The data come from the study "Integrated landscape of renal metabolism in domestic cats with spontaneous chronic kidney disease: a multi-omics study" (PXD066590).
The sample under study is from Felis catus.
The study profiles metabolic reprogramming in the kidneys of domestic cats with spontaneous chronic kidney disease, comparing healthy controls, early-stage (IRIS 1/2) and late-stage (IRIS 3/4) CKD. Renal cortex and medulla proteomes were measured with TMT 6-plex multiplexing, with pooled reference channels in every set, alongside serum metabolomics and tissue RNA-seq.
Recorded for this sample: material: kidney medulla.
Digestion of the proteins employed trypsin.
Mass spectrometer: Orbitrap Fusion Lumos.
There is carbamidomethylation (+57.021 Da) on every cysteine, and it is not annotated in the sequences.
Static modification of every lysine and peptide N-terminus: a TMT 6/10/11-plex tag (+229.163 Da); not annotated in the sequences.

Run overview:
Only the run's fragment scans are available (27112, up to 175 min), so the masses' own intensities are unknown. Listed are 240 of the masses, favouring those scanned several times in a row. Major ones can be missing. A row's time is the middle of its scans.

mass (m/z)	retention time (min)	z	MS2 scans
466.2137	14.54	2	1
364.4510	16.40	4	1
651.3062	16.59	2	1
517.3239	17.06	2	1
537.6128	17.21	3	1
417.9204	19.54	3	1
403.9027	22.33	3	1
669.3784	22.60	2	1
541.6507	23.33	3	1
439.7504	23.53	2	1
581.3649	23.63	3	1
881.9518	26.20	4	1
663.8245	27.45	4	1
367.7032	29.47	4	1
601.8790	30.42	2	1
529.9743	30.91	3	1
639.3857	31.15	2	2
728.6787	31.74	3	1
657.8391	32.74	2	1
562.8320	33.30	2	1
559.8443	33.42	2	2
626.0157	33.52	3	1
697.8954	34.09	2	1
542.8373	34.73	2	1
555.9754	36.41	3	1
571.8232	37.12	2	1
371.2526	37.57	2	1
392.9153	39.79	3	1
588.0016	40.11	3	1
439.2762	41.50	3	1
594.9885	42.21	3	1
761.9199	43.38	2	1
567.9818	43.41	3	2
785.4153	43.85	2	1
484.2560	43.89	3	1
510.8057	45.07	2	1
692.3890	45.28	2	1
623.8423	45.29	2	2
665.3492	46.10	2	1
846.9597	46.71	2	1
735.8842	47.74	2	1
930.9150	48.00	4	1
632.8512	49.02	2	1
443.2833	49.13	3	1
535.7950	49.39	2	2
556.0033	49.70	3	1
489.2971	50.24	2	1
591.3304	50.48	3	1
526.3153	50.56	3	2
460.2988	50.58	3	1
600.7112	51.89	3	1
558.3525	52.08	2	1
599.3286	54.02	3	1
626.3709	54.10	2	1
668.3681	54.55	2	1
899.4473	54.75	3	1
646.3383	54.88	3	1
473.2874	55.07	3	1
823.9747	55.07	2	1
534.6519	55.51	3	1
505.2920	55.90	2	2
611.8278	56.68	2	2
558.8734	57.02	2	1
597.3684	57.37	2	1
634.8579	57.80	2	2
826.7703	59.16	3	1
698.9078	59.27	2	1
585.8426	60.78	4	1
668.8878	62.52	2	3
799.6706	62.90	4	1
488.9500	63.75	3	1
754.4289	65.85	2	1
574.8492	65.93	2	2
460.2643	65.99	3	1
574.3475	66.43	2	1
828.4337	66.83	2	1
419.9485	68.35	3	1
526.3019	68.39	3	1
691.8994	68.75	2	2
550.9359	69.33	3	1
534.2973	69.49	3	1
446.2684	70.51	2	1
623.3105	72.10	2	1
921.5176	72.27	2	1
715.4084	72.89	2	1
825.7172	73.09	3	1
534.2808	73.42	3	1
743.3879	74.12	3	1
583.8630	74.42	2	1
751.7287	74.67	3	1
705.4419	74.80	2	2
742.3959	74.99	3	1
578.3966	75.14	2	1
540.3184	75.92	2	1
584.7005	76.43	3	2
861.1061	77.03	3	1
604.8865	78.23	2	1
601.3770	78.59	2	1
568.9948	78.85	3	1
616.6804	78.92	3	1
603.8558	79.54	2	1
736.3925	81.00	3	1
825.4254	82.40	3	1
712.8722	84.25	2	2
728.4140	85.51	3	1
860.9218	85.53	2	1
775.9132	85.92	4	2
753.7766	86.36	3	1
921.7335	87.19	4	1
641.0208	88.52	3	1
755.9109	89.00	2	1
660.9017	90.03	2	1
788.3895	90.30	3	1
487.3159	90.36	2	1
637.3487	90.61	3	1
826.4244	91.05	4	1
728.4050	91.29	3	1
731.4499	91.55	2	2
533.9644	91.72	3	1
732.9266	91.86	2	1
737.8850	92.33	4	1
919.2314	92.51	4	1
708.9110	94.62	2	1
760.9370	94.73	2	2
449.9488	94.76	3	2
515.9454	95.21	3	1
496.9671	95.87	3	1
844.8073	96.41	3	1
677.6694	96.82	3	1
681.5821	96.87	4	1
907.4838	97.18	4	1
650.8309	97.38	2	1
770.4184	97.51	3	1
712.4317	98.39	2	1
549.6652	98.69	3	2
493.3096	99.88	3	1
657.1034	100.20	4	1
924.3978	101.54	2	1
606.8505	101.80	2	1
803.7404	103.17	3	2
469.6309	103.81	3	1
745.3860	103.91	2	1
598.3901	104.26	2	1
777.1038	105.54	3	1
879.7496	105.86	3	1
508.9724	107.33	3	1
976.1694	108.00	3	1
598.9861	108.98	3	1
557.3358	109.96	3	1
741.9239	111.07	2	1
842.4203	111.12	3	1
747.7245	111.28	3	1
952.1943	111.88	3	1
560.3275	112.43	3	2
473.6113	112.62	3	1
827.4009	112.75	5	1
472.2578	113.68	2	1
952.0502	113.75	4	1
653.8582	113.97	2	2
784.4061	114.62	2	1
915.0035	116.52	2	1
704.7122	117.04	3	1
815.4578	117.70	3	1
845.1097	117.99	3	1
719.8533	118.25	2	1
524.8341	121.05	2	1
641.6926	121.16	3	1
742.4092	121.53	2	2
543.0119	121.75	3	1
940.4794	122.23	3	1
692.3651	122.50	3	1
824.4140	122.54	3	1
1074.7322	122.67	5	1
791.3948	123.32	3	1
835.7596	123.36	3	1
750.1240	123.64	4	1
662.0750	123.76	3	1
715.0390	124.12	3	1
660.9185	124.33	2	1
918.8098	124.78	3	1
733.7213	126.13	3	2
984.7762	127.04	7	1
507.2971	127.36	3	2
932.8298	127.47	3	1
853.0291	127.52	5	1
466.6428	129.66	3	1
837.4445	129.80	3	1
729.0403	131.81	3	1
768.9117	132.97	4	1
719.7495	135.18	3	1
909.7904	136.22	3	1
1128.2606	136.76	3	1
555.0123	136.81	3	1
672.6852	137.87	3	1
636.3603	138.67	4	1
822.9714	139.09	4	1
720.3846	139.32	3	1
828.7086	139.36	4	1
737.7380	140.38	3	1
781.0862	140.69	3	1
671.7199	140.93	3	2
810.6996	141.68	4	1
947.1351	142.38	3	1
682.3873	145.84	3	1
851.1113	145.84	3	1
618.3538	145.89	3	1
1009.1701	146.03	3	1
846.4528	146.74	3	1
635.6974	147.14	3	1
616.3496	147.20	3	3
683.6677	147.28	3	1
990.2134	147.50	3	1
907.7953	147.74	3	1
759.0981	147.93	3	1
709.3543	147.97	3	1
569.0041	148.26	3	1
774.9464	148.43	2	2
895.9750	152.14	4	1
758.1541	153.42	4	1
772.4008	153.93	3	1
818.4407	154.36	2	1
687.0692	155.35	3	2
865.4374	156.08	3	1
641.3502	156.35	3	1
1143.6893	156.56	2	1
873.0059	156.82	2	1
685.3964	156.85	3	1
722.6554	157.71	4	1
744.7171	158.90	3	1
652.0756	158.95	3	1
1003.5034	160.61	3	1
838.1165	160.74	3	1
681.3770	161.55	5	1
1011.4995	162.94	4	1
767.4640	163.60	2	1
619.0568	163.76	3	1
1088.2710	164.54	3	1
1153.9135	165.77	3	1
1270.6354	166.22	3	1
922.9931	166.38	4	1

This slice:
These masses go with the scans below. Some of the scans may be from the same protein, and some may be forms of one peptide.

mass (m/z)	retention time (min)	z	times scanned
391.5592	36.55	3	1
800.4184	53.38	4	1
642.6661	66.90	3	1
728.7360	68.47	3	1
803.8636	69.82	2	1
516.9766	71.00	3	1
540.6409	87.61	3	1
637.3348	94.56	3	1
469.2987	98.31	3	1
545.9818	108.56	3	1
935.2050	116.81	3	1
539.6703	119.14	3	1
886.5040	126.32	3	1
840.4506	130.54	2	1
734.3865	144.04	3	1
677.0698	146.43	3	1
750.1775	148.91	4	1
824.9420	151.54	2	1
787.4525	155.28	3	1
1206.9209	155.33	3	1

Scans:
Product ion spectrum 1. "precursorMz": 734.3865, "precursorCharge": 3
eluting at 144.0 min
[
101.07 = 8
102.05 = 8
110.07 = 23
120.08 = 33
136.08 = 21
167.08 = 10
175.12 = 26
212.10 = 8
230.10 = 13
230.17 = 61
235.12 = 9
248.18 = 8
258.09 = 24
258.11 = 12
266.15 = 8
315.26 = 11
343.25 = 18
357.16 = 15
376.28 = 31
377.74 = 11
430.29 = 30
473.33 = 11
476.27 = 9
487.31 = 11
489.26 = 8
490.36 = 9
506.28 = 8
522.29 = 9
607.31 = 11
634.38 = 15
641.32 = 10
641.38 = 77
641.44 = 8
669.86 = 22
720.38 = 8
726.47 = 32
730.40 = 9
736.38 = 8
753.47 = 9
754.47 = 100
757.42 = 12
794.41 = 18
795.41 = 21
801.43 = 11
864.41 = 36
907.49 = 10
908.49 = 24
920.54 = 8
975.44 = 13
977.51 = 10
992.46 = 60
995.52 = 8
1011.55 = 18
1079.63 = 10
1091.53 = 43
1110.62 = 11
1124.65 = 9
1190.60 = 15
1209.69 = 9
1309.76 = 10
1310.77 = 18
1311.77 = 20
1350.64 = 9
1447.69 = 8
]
Fragment ions: [(101.07, "imm(Q)"), (102.05, "imm(E)"), (175.12, "y1+"), (212.10, "internal-PN"), (230.10, "internal-PC-CO"), (230.17, "tag ion"), (258.09, "internal-PC"), (258.11, "internal-QE"), (315.26, "a1+"), (343.25, "b1+"), (357.16, "internal-PCV"), (430.29, "b2+"), (476.27, "y4+"), (607.31, "y5+"), (641.38, "b4+"), (726.47, "a5+"), (754.47, "b5+"), (864.41, "y8+"), (975.44, "y9-NH3+"), (992.46, "y9+"), (1011.55, "b7+"), (1091.53, "y10+"), (1110.62, "b8+"), (1190.60, "y11+"), (1209.69, "b9+"), (1350.64, "y12+"), (1447.69, "y13+")]
Plausible peptides:
  ISPNLPCVVQEGAMVMAR 99%

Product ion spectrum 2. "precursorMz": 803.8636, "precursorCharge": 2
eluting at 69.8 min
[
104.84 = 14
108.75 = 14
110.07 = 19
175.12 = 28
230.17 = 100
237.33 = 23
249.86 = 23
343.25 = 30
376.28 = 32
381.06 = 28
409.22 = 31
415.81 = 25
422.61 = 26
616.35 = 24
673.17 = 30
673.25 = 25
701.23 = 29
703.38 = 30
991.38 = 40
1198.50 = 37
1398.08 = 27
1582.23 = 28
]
Fragment ions: [(175.12, "y1+"), (230.17, "tag ion"), (343.25, "b1+"), (409.22, "y3+"), (616.35, "b4+"), (991.38, "y7+"), (1198.50, "b8+")]
Plausible peptides:
  LTGDCCFDYAR 90%

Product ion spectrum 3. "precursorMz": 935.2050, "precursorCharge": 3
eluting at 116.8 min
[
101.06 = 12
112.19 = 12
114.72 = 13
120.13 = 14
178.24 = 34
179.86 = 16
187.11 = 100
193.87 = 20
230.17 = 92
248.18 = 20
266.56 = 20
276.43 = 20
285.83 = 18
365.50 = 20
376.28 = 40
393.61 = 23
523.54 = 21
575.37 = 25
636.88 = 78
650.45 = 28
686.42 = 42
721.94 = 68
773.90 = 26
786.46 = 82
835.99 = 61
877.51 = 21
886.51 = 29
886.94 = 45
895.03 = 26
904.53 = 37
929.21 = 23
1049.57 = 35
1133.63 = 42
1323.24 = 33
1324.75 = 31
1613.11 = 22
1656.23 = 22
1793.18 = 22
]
Fragment ions: [(230.17, "tag ion"), (376.28, "y1+"), (575.37, "y3+"), (636.88, "b7++"), (686.42, "b8++"), (721.94, "b9++"), (786.46, "b10++"), (835.99, "b11++"), (877.51, "b12-H2O++"), (886.51, "b12++"), (904.53, "y6+"), (929.21, "p-H2O+++"), (1049.57, "b15-H2O++"), (1133.63, "y8+")]
Plausible peptides:
  LESEKLNVAEVTQSEIAQK 99%

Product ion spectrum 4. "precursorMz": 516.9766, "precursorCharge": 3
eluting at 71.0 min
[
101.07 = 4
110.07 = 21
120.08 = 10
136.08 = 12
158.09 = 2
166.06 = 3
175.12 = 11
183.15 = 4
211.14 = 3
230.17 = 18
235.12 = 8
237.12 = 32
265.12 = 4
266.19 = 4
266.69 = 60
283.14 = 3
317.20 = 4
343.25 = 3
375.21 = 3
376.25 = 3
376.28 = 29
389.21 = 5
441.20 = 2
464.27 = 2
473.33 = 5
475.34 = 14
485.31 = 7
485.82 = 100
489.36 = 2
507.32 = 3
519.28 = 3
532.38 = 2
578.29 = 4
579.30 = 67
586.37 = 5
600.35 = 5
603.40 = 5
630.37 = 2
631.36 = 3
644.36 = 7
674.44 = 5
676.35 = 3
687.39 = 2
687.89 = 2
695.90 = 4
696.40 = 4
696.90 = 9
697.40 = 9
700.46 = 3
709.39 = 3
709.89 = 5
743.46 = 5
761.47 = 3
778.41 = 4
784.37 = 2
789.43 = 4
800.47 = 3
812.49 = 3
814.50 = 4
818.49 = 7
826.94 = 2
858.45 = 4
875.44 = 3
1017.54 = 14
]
Fragment ions: [(120.08, "imm(F)"), (158.09, "y1-NH3+"), (175.12, "y1+"), (183.15, "internal-PI-CO"), (211.14, "internal-PI"), (230.17, "tag ion"), (266.69, "y2++"), (317.20, "b1+"), (464.27, "b2+"), (485.82, "y6++"), (532.38, "y2+"), (579.30, "b3+"), (586.37, "internal-LDK"), (630.37, "y3-NH3+"), (676.35, "b4+"), (743.46, "y4-NH3+"), (789.43, "b5+"), (1017.54, "b7+")]
Plausible peptides:
  SFDPILDKR 99%

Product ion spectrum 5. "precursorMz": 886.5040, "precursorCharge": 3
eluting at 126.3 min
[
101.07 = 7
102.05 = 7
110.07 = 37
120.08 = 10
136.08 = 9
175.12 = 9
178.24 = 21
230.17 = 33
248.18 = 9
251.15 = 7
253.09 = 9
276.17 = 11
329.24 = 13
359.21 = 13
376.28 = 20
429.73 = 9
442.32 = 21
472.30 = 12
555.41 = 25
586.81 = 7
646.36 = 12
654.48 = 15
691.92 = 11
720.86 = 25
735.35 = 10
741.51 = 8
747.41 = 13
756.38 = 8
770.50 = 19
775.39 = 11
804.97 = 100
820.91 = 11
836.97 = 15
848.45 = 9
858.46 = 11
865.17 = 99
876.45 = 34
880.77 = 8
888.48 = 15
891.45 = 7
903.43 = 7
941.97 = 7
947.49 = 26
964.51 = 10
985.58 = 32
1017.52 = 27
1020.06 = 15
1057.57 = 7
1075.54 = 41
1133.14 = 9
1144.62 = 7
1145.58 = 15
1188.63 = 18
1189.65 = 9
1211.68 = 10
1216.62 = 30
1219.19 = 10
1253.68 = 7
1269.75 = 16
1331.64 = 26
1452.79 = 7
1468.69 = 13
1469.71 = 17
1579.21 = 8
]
Fragment ions: [(102.05, "imm(E)"), (136.08, "imm(Y)"), (230.17, "tag ion"), (329.24, "b1+"), (376.28, "y1+"), (442.32, "b2+"), (555.41, "b3+"), (654.48, "b4+"), (741.51, "b5+"), (770.50, "y5+"), (804.97, "y12-CH4SO++"), (836.97, "y12++"), (865.17, "p-CH4SO+++"), (985.58, "b7+"), (1211.68, "b9+"), (1269.75, "y9-CH4SO+")]
Plausible peptides:
  VLIVSEDPELPYM[Oxidation]RPPLSK 99%
Probable co-eluting peptide: ELSSTEAQLHDAQELLQEETR [z=3] - y1+ 175.12, y2+ 276.17, b2+ 472.30, b4+ 646.36, b5+ 747.41, y6+ 775.39, b6+ 876.45, y7+ 888.48, b7+ 947.49, y8+ 1017.52, b8+ 1075.54, y9+ 1145.58, b9+ 1188.63, y10+ 1216.62, y11+ 1331.64

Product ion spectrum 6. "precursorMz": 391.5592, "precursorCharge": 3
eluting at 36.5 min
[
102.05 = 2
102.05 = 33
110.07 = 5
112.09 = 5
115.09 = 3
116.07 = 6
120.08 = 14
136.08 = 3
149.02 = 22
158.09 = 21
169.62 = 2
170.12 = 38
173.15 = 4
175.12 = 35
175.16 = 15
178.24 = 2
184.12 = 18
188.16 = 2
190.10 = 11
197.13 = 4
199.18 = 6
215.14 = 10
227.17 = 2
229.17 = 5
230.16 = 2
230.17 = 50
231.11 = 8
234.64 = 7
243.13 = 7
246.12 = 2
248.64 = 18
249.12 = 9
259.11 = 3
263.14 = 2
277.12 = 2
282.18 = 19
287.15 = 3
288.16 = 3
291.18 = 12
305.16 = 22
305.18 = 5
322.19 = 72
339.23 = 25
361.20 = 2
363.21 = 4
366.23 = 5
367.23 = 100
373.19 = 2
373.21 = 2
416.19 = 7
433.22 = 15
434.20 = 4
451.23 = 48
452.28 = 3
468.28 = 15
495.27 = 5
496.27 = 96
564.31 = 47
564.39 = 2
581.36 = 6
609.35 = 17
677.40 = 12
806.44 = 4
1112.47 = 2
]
Fragment ions: [(102.05, "imm(E)"), (110.07, "imm(H)"), (112.09, "imm(R-NH3)"), (120.08, "imm(F)"), (158.09, "y1-NH3+"), (175.12, "y1+"), (184.12, "b1++"), (199.18, "internal-LI-CO"), (215.14, "internal-EL-CO"), (227.17, "internal-LI"), (230.17, "tag ion"), (243.13, "internal-EL"), (248.64, "b2++"), (249.12, "internal-EF-CO"), (259.11, "internal-EF-H2O"), (277.12, "internal-EF"), (305.16, "y2-NH3+"), (305.18, "b3++"), (322.19, "y2+"), (339.23, "a1+"), (367.23, "b1+"), (433.22, "y3-H2O+"), (434.20, "y3-NH3+"), (451.23, "y3+"), (468.28, "a2+"), (496.27, "b2+"), (564.31, "y4+"), (581.36, "a3+"), (609.35, "b3+"), (677.40, "y5+"), (806.44, "y6+")]
Plausible peptides:
  HELIEFR 99%

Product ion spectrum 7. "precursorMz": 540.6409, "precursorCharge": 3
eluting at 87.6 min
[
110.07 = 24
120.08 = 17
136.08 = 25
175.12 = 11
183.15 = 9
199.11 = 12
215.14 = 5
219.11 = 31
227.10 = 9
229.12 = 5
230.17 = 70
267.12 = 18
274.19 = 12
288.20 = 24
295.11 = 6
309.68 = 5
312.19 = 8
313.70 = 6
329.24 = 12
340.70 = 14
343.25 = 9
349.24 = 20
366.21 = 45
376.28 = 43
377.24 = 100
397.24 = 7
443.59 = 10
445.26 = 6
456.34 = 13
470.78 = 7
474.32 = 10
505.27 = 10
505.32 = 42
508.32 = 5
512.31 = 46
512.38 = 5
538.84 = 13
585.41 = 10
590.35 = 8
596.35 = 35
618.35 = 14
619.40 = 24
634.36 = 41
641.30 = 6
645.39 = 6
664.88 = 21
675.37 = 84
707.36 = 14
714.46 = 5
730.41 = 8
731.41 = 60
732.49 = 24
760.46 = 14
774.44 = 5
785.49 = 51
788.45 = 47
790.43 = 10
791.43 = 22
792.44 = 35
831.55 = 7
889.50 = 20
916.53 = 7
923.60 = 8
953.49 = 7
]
Fragment ions: [(230.17, "tag ion"), (312.19, "internal-LTP"), (366.21, "y4++"), (376.28, "y1+"), (505.27, "b3+"), (505.32, "y2+"), (590.35, "a4+"), (618.35, "b4+"), (634.36, "y3+"), (675.37, "b5+"), (731.41, "y4+"), (760.46, "a6+"), (788.45, "b6+"), (889.50, "b7+")]
Plausible peptides:
  MSGLGLTPEEK 99%

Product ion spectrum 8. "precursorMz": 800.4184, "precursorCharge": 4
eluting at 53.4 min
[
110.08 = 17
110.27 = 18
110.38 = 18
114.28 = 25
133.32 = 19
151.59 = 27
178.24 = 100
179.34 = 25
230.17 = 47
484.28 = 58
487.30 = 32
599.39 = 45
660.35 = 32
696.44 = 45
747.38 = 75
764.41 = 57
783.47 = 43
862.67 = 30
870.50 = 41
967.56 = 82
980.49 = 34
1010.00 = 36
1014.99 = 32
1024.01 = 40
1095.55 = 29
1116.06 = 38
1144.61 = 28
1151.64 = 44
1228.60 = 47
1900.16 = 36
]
Fragment ions: [(230.17, "tag ion"), (484.28, "y9++"), (487.30, "internal-EK"), (599.39, "y5+"), (660.35, "b4+"), (696.44, "y6+"), (747.38, "b5+"), (783.47, "y7+"), (870.50, "y8+"), (967.56, "y9+"), (980.49, "b14++"), (1014.99, "b15-H2O++"), (1024.01, "b15++"), (1116.06, "b17++"), (1151.64, "y11+")]
Plausible peptides:
  SQSQSPAEAEKPTCSPSPSSPPLLTR as its M+1 isotope 90%

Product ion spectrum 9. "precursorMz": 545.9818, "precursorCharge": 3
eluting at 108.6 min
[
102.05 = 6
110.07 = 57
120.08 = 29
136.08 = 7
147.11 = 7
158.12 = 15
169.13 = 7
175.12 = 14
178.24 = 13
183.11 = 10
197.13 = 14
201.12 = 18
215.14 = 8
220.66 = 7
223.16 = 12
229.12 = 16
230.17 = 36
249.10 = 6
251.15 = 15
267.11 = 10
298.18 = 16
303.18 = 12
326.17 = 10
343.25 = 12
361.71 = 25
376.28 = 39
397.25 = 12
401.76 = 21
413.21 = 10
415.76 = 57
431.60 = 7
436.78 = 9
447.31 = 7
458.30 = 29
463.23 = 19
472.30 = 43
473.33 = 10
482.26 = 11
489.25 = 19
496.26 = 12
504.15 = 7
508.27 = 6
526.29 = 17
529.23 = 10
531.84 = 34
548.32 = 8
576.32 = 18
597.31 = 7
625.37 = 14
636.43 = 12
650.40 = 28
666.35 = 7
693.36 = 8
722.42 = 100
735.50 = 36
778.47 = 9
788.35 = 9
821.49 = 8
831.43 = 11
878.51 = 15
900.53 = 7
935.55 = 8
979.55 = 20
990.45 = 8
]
Fragment ions: no ion series assigned
Plausible peptides: no reliable match

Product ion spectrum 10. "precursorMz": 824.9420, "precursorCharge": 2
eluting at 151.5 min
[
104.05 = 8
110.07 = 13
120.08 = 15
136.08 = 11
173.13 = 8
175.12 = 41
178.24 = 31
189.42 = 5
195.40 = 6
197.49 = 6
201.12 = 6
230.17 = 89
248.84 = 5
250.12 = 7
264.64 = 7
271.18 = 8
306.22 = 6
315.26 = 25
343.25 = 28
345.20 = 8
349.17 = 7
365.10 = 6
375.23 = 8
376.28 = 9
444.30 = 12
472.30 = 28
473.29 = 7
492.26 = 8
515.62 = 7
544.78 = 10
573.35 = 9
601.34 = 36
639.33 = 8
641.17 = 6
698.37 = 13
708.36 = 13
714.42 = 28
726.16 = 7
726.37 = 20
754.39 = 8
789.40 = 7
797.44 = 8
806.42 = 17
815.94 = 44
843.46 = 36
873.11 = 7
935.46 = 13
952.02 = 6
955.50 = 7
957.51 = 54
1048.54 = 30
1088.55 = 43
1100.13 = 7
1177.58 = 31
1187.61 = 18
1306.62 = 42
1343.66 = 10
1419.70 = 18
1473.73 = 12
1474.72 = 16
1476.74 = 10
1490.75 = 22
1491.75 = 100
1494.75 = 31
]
Fragment ions: [(104.05, "imm(M)"), (173.13, "internal-SL-CO"), (175.12, "y1+"), (201.12, "internal-SL"), (230.17, "tag ion"), (271.18, "y2-NH3+"), (315.26, "a1+"), (343.25, "b1+"), (375.23, "y3+"), (444.30, "a2+"), (472.30, "b2+"), (573.35, "a3+"), (601.34, "b3+"), (714.42, "b4+"), (789.40, "y7-NH3+"), (806.42, "y7+"), (815.94, "p-H2O++"), (843.46, "b5+"), (935.46, "y8+"), (957.51, "b6+"), (1048.54, "y9+"), (1088.55, "b7+"), (1177.58, "y10+"), (1187.61, "b8+"), (1306.62, "y11+"), (1343.66, "b10-H2O+")]
Plausible peptides:
  LEELENMVSSLR 99%

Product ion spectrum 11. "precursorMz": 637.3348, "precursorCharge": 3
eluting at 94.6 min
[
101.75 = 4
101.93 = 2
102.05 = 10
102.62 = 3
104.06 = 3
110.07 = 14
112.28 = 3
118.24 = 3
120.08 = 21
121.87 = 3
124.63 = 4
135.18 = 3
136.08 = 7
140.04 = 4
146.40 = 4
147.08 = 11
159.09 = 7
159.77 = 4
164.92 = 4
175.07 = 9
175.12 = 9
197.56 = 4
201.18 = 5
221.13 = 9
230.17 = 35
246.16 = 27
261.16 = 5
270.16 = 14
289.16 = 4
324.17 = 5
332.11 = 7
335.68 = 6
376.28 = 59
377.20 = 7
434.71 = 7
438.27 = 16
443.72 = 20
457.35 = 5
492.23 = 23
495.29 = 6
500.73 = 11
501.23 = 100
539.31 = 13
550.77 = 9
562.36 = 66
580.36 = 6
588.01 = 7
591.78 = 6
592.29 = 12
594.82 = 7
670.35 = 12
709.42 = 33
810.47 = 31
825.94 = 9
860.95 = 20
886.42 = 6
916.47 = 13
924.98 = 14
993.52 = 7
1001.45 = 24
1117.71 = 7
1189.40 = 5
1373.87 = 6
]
Fragment ions: [(110.07, "imm(H)"), (120.08, "imm(F)"), (159.09, "imm(W)"), (230.17, "tag ion"), (261.16, "b3-H2O++"), (270.16, "b3++"), (332.11, "internal-TDD"), (335.68, "b4++"), (376.28, "y1+"), (377.20, "b5-H2O++"), (434.71, "b6-H2O++"), (438.27, "b2+"), (443.72, "b6++"), (492.23, "b7-H2O++"), (501.23, "b7++"), (539.31, "b3+"), (550.77, "b8++"), (562.36, "y2+"), (592.29, "b9-H2O++"), (670.35, "b4+"), (709.42, "y3+"), (810.47, "y4+"), (886.42, "b6+"), (1001.45, "b7+")]
Plausible peptides:
  AHTMTDDVTFWK 99%

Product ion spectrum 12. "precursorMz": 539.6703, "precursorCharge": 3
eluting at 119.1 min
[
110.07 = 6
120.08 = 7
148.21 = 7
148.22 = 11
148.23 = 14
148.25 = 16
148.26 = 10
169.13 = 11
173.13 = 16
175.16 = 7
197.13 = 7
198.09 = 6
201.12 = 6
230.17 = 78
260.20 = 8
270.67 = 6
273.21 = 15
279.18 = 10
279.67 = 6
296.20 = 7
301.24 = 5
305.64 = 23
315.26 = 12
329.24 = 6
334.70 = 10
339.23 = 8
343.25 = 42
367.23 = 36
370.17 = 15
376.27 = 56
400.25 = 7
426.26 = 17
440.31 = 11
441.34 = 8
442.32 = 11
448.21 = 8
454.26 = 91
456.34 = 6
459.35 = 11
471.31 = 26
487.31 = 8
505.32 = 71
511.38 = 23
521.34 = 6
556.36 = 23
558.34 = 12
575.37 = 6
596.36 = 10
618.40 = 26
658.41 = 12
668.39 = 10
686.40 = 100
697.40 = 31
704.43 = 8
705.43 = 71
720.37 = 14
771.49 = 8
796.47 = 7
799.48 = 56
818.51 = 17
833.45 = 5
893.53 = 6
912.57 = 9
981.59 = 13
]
Fragment ions: [(173.13, "internal-LS-CO"), (201.12, "internal-LS"), (230.17, "tag ion"), (315.26, "a1+"), (343.25, "b1+"), (376.27, "y1+"), (471.31, "b2+"), (487.31, "y2-H2O+"), (505.32, "y2+"), (558.34, "b3+"), (618.40, "y3+"), (658.41, "a4+"), (668.39, "b4-H2O+"), (686.40, "b4+"), (705.43, "y4+"), (771.49, "a5+"), (799.48, "b5+"), (818.51, "y5+"), (912.57, "b6+"), (981.59, "b7-H2O+")]
Plausible peptides:
  LQSQLLSLEK 70%
  LQSQLLSIEK 30%
I/L variants: identical fragment masses.

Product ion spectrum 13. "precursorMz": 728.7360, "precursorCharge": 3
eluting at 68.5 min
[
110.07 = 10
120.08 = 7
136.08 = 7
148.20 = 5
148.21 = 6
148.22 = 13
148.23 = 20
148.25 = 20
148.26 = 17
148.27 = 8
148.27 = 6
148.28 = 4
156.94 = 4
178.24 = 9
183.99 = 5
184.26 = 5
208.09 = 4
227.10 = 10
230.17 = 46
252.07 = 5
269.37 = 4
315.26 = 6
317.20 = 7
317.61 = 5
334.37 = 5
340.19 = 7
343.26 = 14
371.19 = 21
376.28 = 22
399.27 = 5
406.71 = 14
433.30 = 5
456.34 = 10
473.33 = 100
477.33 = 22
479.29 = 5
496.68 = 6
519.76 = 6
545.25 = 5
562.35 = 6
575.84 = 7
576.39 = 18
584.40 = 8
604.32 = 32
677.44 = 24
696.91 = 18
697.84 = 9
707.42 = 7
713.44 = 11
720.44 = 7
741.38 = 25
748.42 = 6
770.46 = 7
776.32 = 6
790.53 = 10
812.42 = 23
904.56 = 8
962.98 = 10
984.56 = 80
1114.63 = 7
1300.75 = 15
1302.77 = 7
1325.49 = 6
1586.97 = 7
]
Fragment ions: [(110.07, "imm(H)"), (230.17, "tag ion"), (340.19, "internal-PEL"), (371.19, "b5++"), (376.28, "y1+"), (406.71, "b6++"), (477.33, "y2+"), (519.76, "b8++"), (576.39, "y3+"), (604.32, "b4+"), (677.44, "y4+"), (697.84, "b11++"), (741.38, "b5+"), (790.53, "y5+"), (812.42, "b6+"), (904.56, "y6+")]
Plausible peptides:
  ASTDHAPELENLTVTK 99%
Probable co-eluting peptide: ILQEGVDPK [z=2] - b2+ 456.34, y2+ 473.33, b3+ 584.40, b4+ 713.44, b5+ 770.46, b7+ 984.56

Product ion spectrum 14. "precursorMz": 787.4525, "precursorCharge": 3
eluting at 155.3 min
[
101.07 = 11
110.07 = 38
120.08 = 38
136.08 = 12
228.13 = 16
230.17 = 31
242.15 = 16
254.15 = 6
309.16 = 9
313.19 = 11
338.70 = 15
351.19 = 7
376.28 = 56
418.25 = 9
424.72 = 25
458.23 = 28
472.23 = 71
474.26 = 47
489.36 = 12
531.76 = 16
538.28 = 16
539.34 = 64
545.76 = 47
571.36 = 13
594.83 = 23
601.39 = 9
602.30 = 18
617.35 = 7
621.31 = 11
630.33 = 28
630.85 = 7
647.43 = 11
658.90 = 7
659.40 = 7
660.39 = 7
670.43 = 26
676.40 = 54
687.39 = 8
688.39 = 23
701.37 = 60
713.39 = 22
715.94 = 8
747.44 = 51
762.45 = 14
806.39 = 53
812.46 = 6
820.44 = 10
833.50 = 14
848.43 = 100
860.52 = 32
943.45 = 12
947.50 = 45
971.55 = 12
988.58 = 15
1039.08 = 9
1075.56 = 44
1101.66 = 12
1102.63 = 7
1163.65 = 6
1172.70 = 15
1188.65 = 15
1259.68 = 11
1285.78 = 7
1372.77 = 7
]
Fragment ions: [(101.07, "imm(Q)"), (110.07, "imm(H)"), (120.08, "imm(F)"), (136.08, "imm(Y)"), (228.13, "internal-VQ"), (230.17, "tag ion"), (242.15, "internal-QL"), (313.19, "internal-QLA"), (338.70, "y3++"), (376.28, "y1+"), (418.25, "b2+"), (539.34, "y2+"), (630.33, "b4+"), (676.40, "y3+"), (701.37, "b5+"), (747.44, "y4+"), (820.44, "a6+"), (848.43, "b6+"), (860.52, "y5+"), (947.50, "b7+"), (971.55, "y6-NH3+"), (988.58, "y6+"), (1075.56, "b8+"), (1101.66, "y7+"), (1172.70, "y8+"), (1188.65, "b9+"), (1259.68, "b10+"), (1285.78, "y9+"), (1372.77, "b11+")]
Plausible peptides:
  TSPDAFVQLALQLAHYK 99%

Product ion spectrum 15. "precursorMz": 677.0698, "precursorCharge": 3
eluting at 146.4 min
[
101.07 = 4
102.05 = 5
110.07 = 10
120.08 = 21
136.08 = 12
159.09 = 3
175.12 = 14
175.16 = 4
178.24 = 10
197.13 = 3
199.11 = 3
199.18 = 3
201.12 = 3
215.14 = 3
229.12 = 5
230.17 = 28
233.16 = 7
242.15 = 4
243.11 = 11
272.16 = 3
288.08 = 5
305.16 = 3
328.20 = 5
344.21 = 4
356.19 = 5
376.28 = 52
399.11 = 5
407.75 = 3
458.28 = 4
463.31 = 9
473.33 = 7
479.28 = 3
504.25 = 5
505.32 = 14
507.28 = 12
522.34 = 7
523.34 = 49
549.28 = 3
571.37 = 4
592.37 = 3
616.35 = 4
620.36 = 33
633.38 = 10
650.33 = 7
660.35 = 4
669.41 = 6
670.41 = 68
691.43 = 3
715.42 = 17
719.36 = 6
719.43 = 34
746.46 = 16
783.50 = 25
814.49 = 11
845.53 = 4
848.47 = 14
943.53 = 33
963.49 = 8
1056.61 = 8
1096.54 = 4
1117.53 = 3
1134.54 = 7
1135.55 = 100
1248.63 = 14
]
Fragment ions: [(101.07, "imm(Q)"), (102.05, "imm(E)"), (230.17, "tag ion"), (376.28, "y1+"), (458.28, "b2+"), (505.32, "y2+"), (571.37, "b3+"), (616.35, "y3-NH3+"), (633.38, "y3+"), (715.42, "b5+"), (746.46, "y4+"), (814.49, "b6+"), (845.53, "y5+"), (943.53, "b7+"), (1056.61, "b8+")]
Plausible peptides:
  DIISGVELQVLQEK 99%
Probable co-eluting peptide: NYIVEDGDIIFFK [z=3] - b2+ 507.28, y2+ 523.34, b3+ 620.36, y3+ 670.41, b4+ 719.43, y4+ 783.50, b5+ 848.47, b6+ 963.49, b8+ 1135.55, b9+ 1248.63

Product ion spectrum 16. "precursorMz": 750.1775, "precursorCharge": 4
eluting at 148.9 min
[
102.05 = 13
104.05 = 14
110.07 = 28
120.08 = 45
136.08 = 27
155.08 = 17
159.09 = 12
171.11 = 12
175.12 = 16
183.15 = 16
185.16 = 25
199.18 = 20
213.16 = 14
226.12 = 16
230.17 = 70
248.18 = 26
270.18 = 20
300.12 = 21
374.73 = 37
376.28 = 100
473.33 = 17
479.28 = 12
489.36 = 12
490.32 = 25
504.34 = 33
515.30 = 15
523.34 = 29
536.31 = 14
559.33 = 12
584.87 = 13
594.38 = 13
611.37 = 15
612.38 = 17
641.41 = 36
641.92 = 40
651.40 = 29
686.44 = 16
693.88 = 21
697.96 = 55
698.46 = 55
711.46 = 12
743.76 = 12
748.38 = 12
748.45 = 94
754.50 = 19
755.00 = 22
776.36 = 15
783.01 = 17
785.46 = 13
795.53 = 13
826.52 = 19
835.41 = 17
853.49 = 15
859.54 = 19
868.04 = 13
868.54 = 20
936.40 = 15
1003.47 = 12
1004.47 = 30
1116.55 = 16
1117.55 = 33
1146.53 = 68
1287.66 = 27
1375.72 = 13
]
Fragment ions: [(102.05, "imm(E)"), (159.09, "imm(W)"), (175.12, "y1+"), (230.17, "tag ion"), (584.87, "b6++"), (641.41, "b7++"), (641.92, "b7++ M+1"), (697.96, "b8++"), (698.46, "b8++ M+1"), (754.50, "b9++"), (755.00, "b9++ M+1"), (776.36, "y6+"), (783.01, "b10++"), (826.52, "b11++"), (868.04, "b12-H2O++"), (868.54, "b12-NH3++"), (936.40, "y7+"), (1146.53, "y9+")]
Plausible peptides:
  EEIKPILLLGSTVPLCSAQWER 90%

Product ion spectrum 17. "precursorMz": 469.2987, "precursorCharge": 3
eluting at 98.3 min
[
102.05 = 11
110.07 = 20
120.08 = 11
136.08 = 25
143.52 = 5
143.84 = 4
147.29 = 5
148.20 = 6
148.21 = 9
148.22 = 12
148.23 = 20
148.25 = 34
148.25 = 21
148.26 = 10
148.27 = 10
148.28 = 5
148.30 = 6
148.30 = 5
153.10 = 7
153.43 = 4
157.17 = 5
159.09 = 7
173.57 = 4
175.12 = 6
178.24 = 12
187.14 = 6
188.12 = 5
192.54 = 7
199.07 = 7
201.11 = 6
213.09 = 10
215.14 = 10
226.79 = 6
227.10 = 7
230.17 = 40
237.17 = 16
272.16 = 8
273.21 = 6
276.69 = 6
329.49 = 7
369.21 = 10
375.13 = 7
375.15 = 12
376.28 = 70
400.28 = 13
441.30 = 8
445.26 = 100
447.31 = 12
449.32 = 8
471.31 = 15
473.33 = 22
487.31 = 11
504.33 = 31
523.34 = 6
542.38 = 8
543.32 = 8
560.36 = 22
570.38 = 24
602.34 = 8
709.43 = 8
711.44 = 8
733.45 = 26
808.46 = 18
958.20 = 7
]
Fragment ions: [(136.08, "imm(Y)"), (230.17, "tag ion"), (237.17, "y2++"), (376.28, "y1+"), (471.31, "b2+"), (473.33, "y2+"), (542.38, "a3+"), (560.36, "y3+"), (570.38, "b3+"), (733.45, "b4+")]
Plausible peptides:
  LQVYISPK 99%

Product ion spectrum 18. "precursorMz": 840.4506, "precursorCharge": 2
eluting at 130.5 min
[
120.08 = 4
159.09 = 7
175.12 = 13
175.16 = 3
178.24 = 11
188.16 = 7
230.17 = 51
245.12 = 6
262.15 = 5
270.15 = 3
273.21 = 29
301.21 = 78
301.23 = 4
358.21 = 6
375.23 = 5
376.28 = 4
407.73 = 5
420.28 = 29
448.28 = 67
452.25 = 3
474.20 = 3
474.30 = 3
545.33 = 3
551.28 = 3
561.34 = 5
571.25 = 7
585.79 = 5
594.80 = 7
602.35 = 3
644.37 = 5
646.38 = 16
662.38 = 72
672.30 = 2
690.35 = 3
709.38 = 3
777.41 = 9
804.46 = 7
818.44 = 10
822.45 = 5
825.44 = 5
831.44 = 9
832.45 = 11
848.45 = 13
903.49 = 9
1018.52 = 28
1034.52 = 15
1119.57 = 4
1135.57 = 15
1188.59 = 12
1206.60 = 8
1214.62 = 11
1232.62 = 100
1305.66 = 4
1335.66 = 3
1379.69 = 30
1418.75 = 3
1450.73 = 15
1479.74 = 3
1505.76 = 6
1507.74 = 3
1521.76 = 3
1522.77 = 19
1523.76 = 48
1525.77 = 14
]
Fragment ions: [(120.08, "imm(F)"), (159.09, "imm(W)"), (175.12, "y1+"), (230.17, "tag ion"), (245.12, "y2-NH3+"), (262.15, "y2+"), (273.21, "a1+"), (301.21, "b1+"), (358.21, "y3-NH3+"), (375.23, "y3+"), (420.28, "a2+"), (448.28, "b2+"), (474.20, "internal-TWAD"), (474.30, "y4+"), (545.33, "b3+"), (561.34, "y5+"), (571.25, "internal-PTWAD"), (644.37, "y6-H2O+"), (646.38, "b4+"), (662.38, "y6+"), (672.30, "internal-PTWADT"), (690.35, "y12++"), (777.41, "y7+"), (804.46, "a5+"), (831.44, "p-H2O++"), (832.45, "b5+"), (848.45, "y8+"), (903.49, "b6+"), (1018.52, "b7+"), (1034.52, "y9+"), (1119.57, "b8+"), (1135.57, "y10+"), (1188.59, "b9-H2O+"), (1206.60, "b9+"), (1214.62, "y11-H2O+"), (1232.62, "y11+"), (1305.66, "b10+"), (1379.69, "y12+"), (1418.75, "b11+")]
Plausible peptides:
  AFPTWADTSVLSR 75%
  something unlisted 25%

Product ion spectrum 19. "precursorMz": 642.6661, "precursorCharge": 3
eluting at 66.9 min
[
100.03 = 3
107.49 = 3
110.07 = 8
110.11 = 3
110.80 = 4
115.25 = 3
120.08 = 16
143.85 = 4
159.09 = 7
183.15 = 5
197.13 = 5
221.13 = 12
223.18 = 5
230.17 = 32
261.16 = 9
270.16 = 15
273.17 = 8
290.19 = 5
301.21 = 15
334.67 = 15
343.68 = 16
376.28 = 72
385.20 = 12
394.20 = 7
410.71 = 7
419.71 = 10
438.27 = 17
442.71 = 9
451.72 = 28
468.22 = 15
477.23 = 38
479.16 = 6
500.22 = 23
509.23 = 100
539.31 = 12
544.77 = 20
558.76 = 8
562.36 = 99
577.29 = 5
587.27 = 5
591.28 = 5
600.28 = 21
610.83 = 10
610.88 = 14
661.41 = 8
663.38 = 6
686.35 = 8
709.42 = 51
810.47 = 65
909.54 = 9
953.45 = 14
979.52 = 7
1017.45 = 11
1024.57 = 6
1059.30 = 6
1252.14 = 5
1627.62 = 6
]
Relative to scan 11, the neutral mass is about 15.99 Da heavier. The peaks in common include that scan's b2+, b3+, b3++, y1+, y2+, y3+ and y4+. Shifted by that mass, divided by the ion's charge: scan 11's b4+ to 686.35, b4++ to 343.68, b6++ to 451.72, b7+ to 1017.45, b7++ to 509.23.
Fragment ions: [(110.07, "imm(H)"), (120.08, "imm(F)"), (159.09, "imm(W)"), (230.17, "tag ion"), (261.16, "b3-H2O++"), (270.16, "b3++"), (273.17, "y2-NH3++"), (301.21, "b1+"), (334.67, "b4-H2O++"), (343.68, "b4++"), (376.28, "y1+"), (385.20, "b5-H2O++"), (394.20, "b5++"), (438.27, "b2+"), (442.71, "b6-H2O++"), (451.72, "b6++"), (500.22, "b7-H2O++"), (509.23, "b7++"), (539.31, "b3+"), (558.76, "b8++"), (562.36, "y2+"), (600.28, "b9-H2O++"), (686.35, "b4+"), (709.42, "y3+"), (810.47, "y4+"), (909.54, "y5+"), (953.45, "b7-CH4SO+"), (1017.45, "b7+"), (1024.57, "y6+")]
Plausible peptides:
  AHTM[Oxidation]TDDVTFWK 99%

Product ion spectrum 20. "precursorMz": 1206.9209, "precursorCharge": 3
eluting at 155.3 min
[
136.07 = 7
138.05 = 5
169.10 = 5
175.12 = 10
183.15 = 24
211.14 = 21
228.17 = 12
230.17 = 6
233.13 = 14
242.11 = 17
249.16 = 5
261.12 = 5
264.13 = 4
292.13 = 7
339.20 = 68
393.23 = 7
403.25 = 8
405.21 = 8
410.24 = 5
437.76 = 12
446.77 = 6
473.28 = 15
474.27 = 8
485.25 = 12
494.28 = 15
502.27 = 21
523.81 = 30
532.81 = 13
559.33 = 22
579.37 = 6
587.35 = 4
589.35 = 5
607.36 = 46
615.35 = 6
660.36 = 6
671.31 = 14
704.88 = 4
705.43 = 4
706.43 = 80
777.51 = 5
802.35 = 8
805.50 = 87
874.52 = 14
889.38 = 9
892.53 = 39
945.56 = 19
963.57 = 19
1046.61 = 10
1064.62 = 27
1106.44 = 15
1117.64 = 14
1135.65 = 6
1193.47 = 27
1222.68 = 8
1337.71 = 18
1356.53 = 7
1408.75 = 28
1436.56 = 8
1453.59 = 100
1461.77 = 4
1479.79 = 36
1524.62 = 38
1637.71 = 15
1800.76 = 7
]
Fragment ions: no ion series assigned
Plausible peptides: no peptide assigned

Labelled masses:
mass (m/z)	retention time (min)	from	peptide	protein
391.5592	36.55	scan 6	HELIEFR	CLTC
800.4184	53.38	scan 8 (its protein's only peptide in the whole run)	SQSQSPAEAEKPTCSPSPSSPPLLTR as its M+1 isotope	NUP88 (rests on one peptide)
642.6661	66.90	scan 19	AHTM[Oxidation]TDDVTFWK	CLTC
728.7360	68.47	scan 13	ASTDHAPELENLTVTK	TNC
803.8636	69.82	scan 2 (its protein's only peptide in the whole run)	LTGDCCFDYAR	SBSPON (rests on one peptide)
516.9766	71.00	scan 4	SFDPILDKR	COQ3
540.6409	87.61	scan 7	MSGLGLTPEEK	AIFM1
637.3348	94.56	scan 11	AHTMTDDVTFWK	CLTC
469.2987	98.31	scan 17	LQVYISPK	VCAM1
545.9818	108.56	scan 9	unlabelled	-
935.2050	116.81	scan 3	LESEKLNVAEVTQSEIAQK	PARVA
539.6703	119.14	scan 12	LQSQLLSLEK (I or L uncertain)	DNM2
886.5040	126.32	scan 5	VLIVSEDPELPYM[Oxidation]RPPLSK	AIFM1
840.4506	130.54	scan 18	AFPTWADTSVLSR (uncertain)	-
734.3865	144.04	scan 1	ISPNLPCVVQEGAMVMAR	PYCR3
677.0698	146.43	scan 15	DIISGVELQVLQEK	VARS2
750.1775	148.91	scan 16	EEIKPILLLGSTVPLCSAQWER	Carnitine palmitoyltransferase 1A (A0ABI8ASE5)
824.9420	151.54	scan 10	LEELENMVSSLR	TNC
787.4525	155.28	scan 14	TSPDAFVQLALQLAHYK	Carnitine palmitoyltransferase 1A (A0ABI8ASE5)
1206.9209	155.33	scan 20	unlabelled	-

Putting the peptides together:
- Scans 5 and 7: 2 peptides of Apoptosis inducing factor mitochondria associated 1 (AIFM1, A0ABI7W2A8). These scans cover residues 116-126 and 176-194 of its 630 residues.
- Scans 6, 11 and 19: 2 peptides of Clathrin heavy chain (CLTC, A0ABI7Z5T9). These scans cover residues 101-112 and 1502-1508 of its 1682 residues.
- Scans 10 and 13: 2 peptides of Tenascin C (TNC, A0ABI7X4E5). These scans cover residues 126-137 and 1069-1084 of its 2292 residues.
- Scans 14 and 16: 2 peptides of Carnitine palmitoyltransferase 1A (A0ABI8ASE5). These scans cover residues 371-392 and 646-662 of its 855 residues.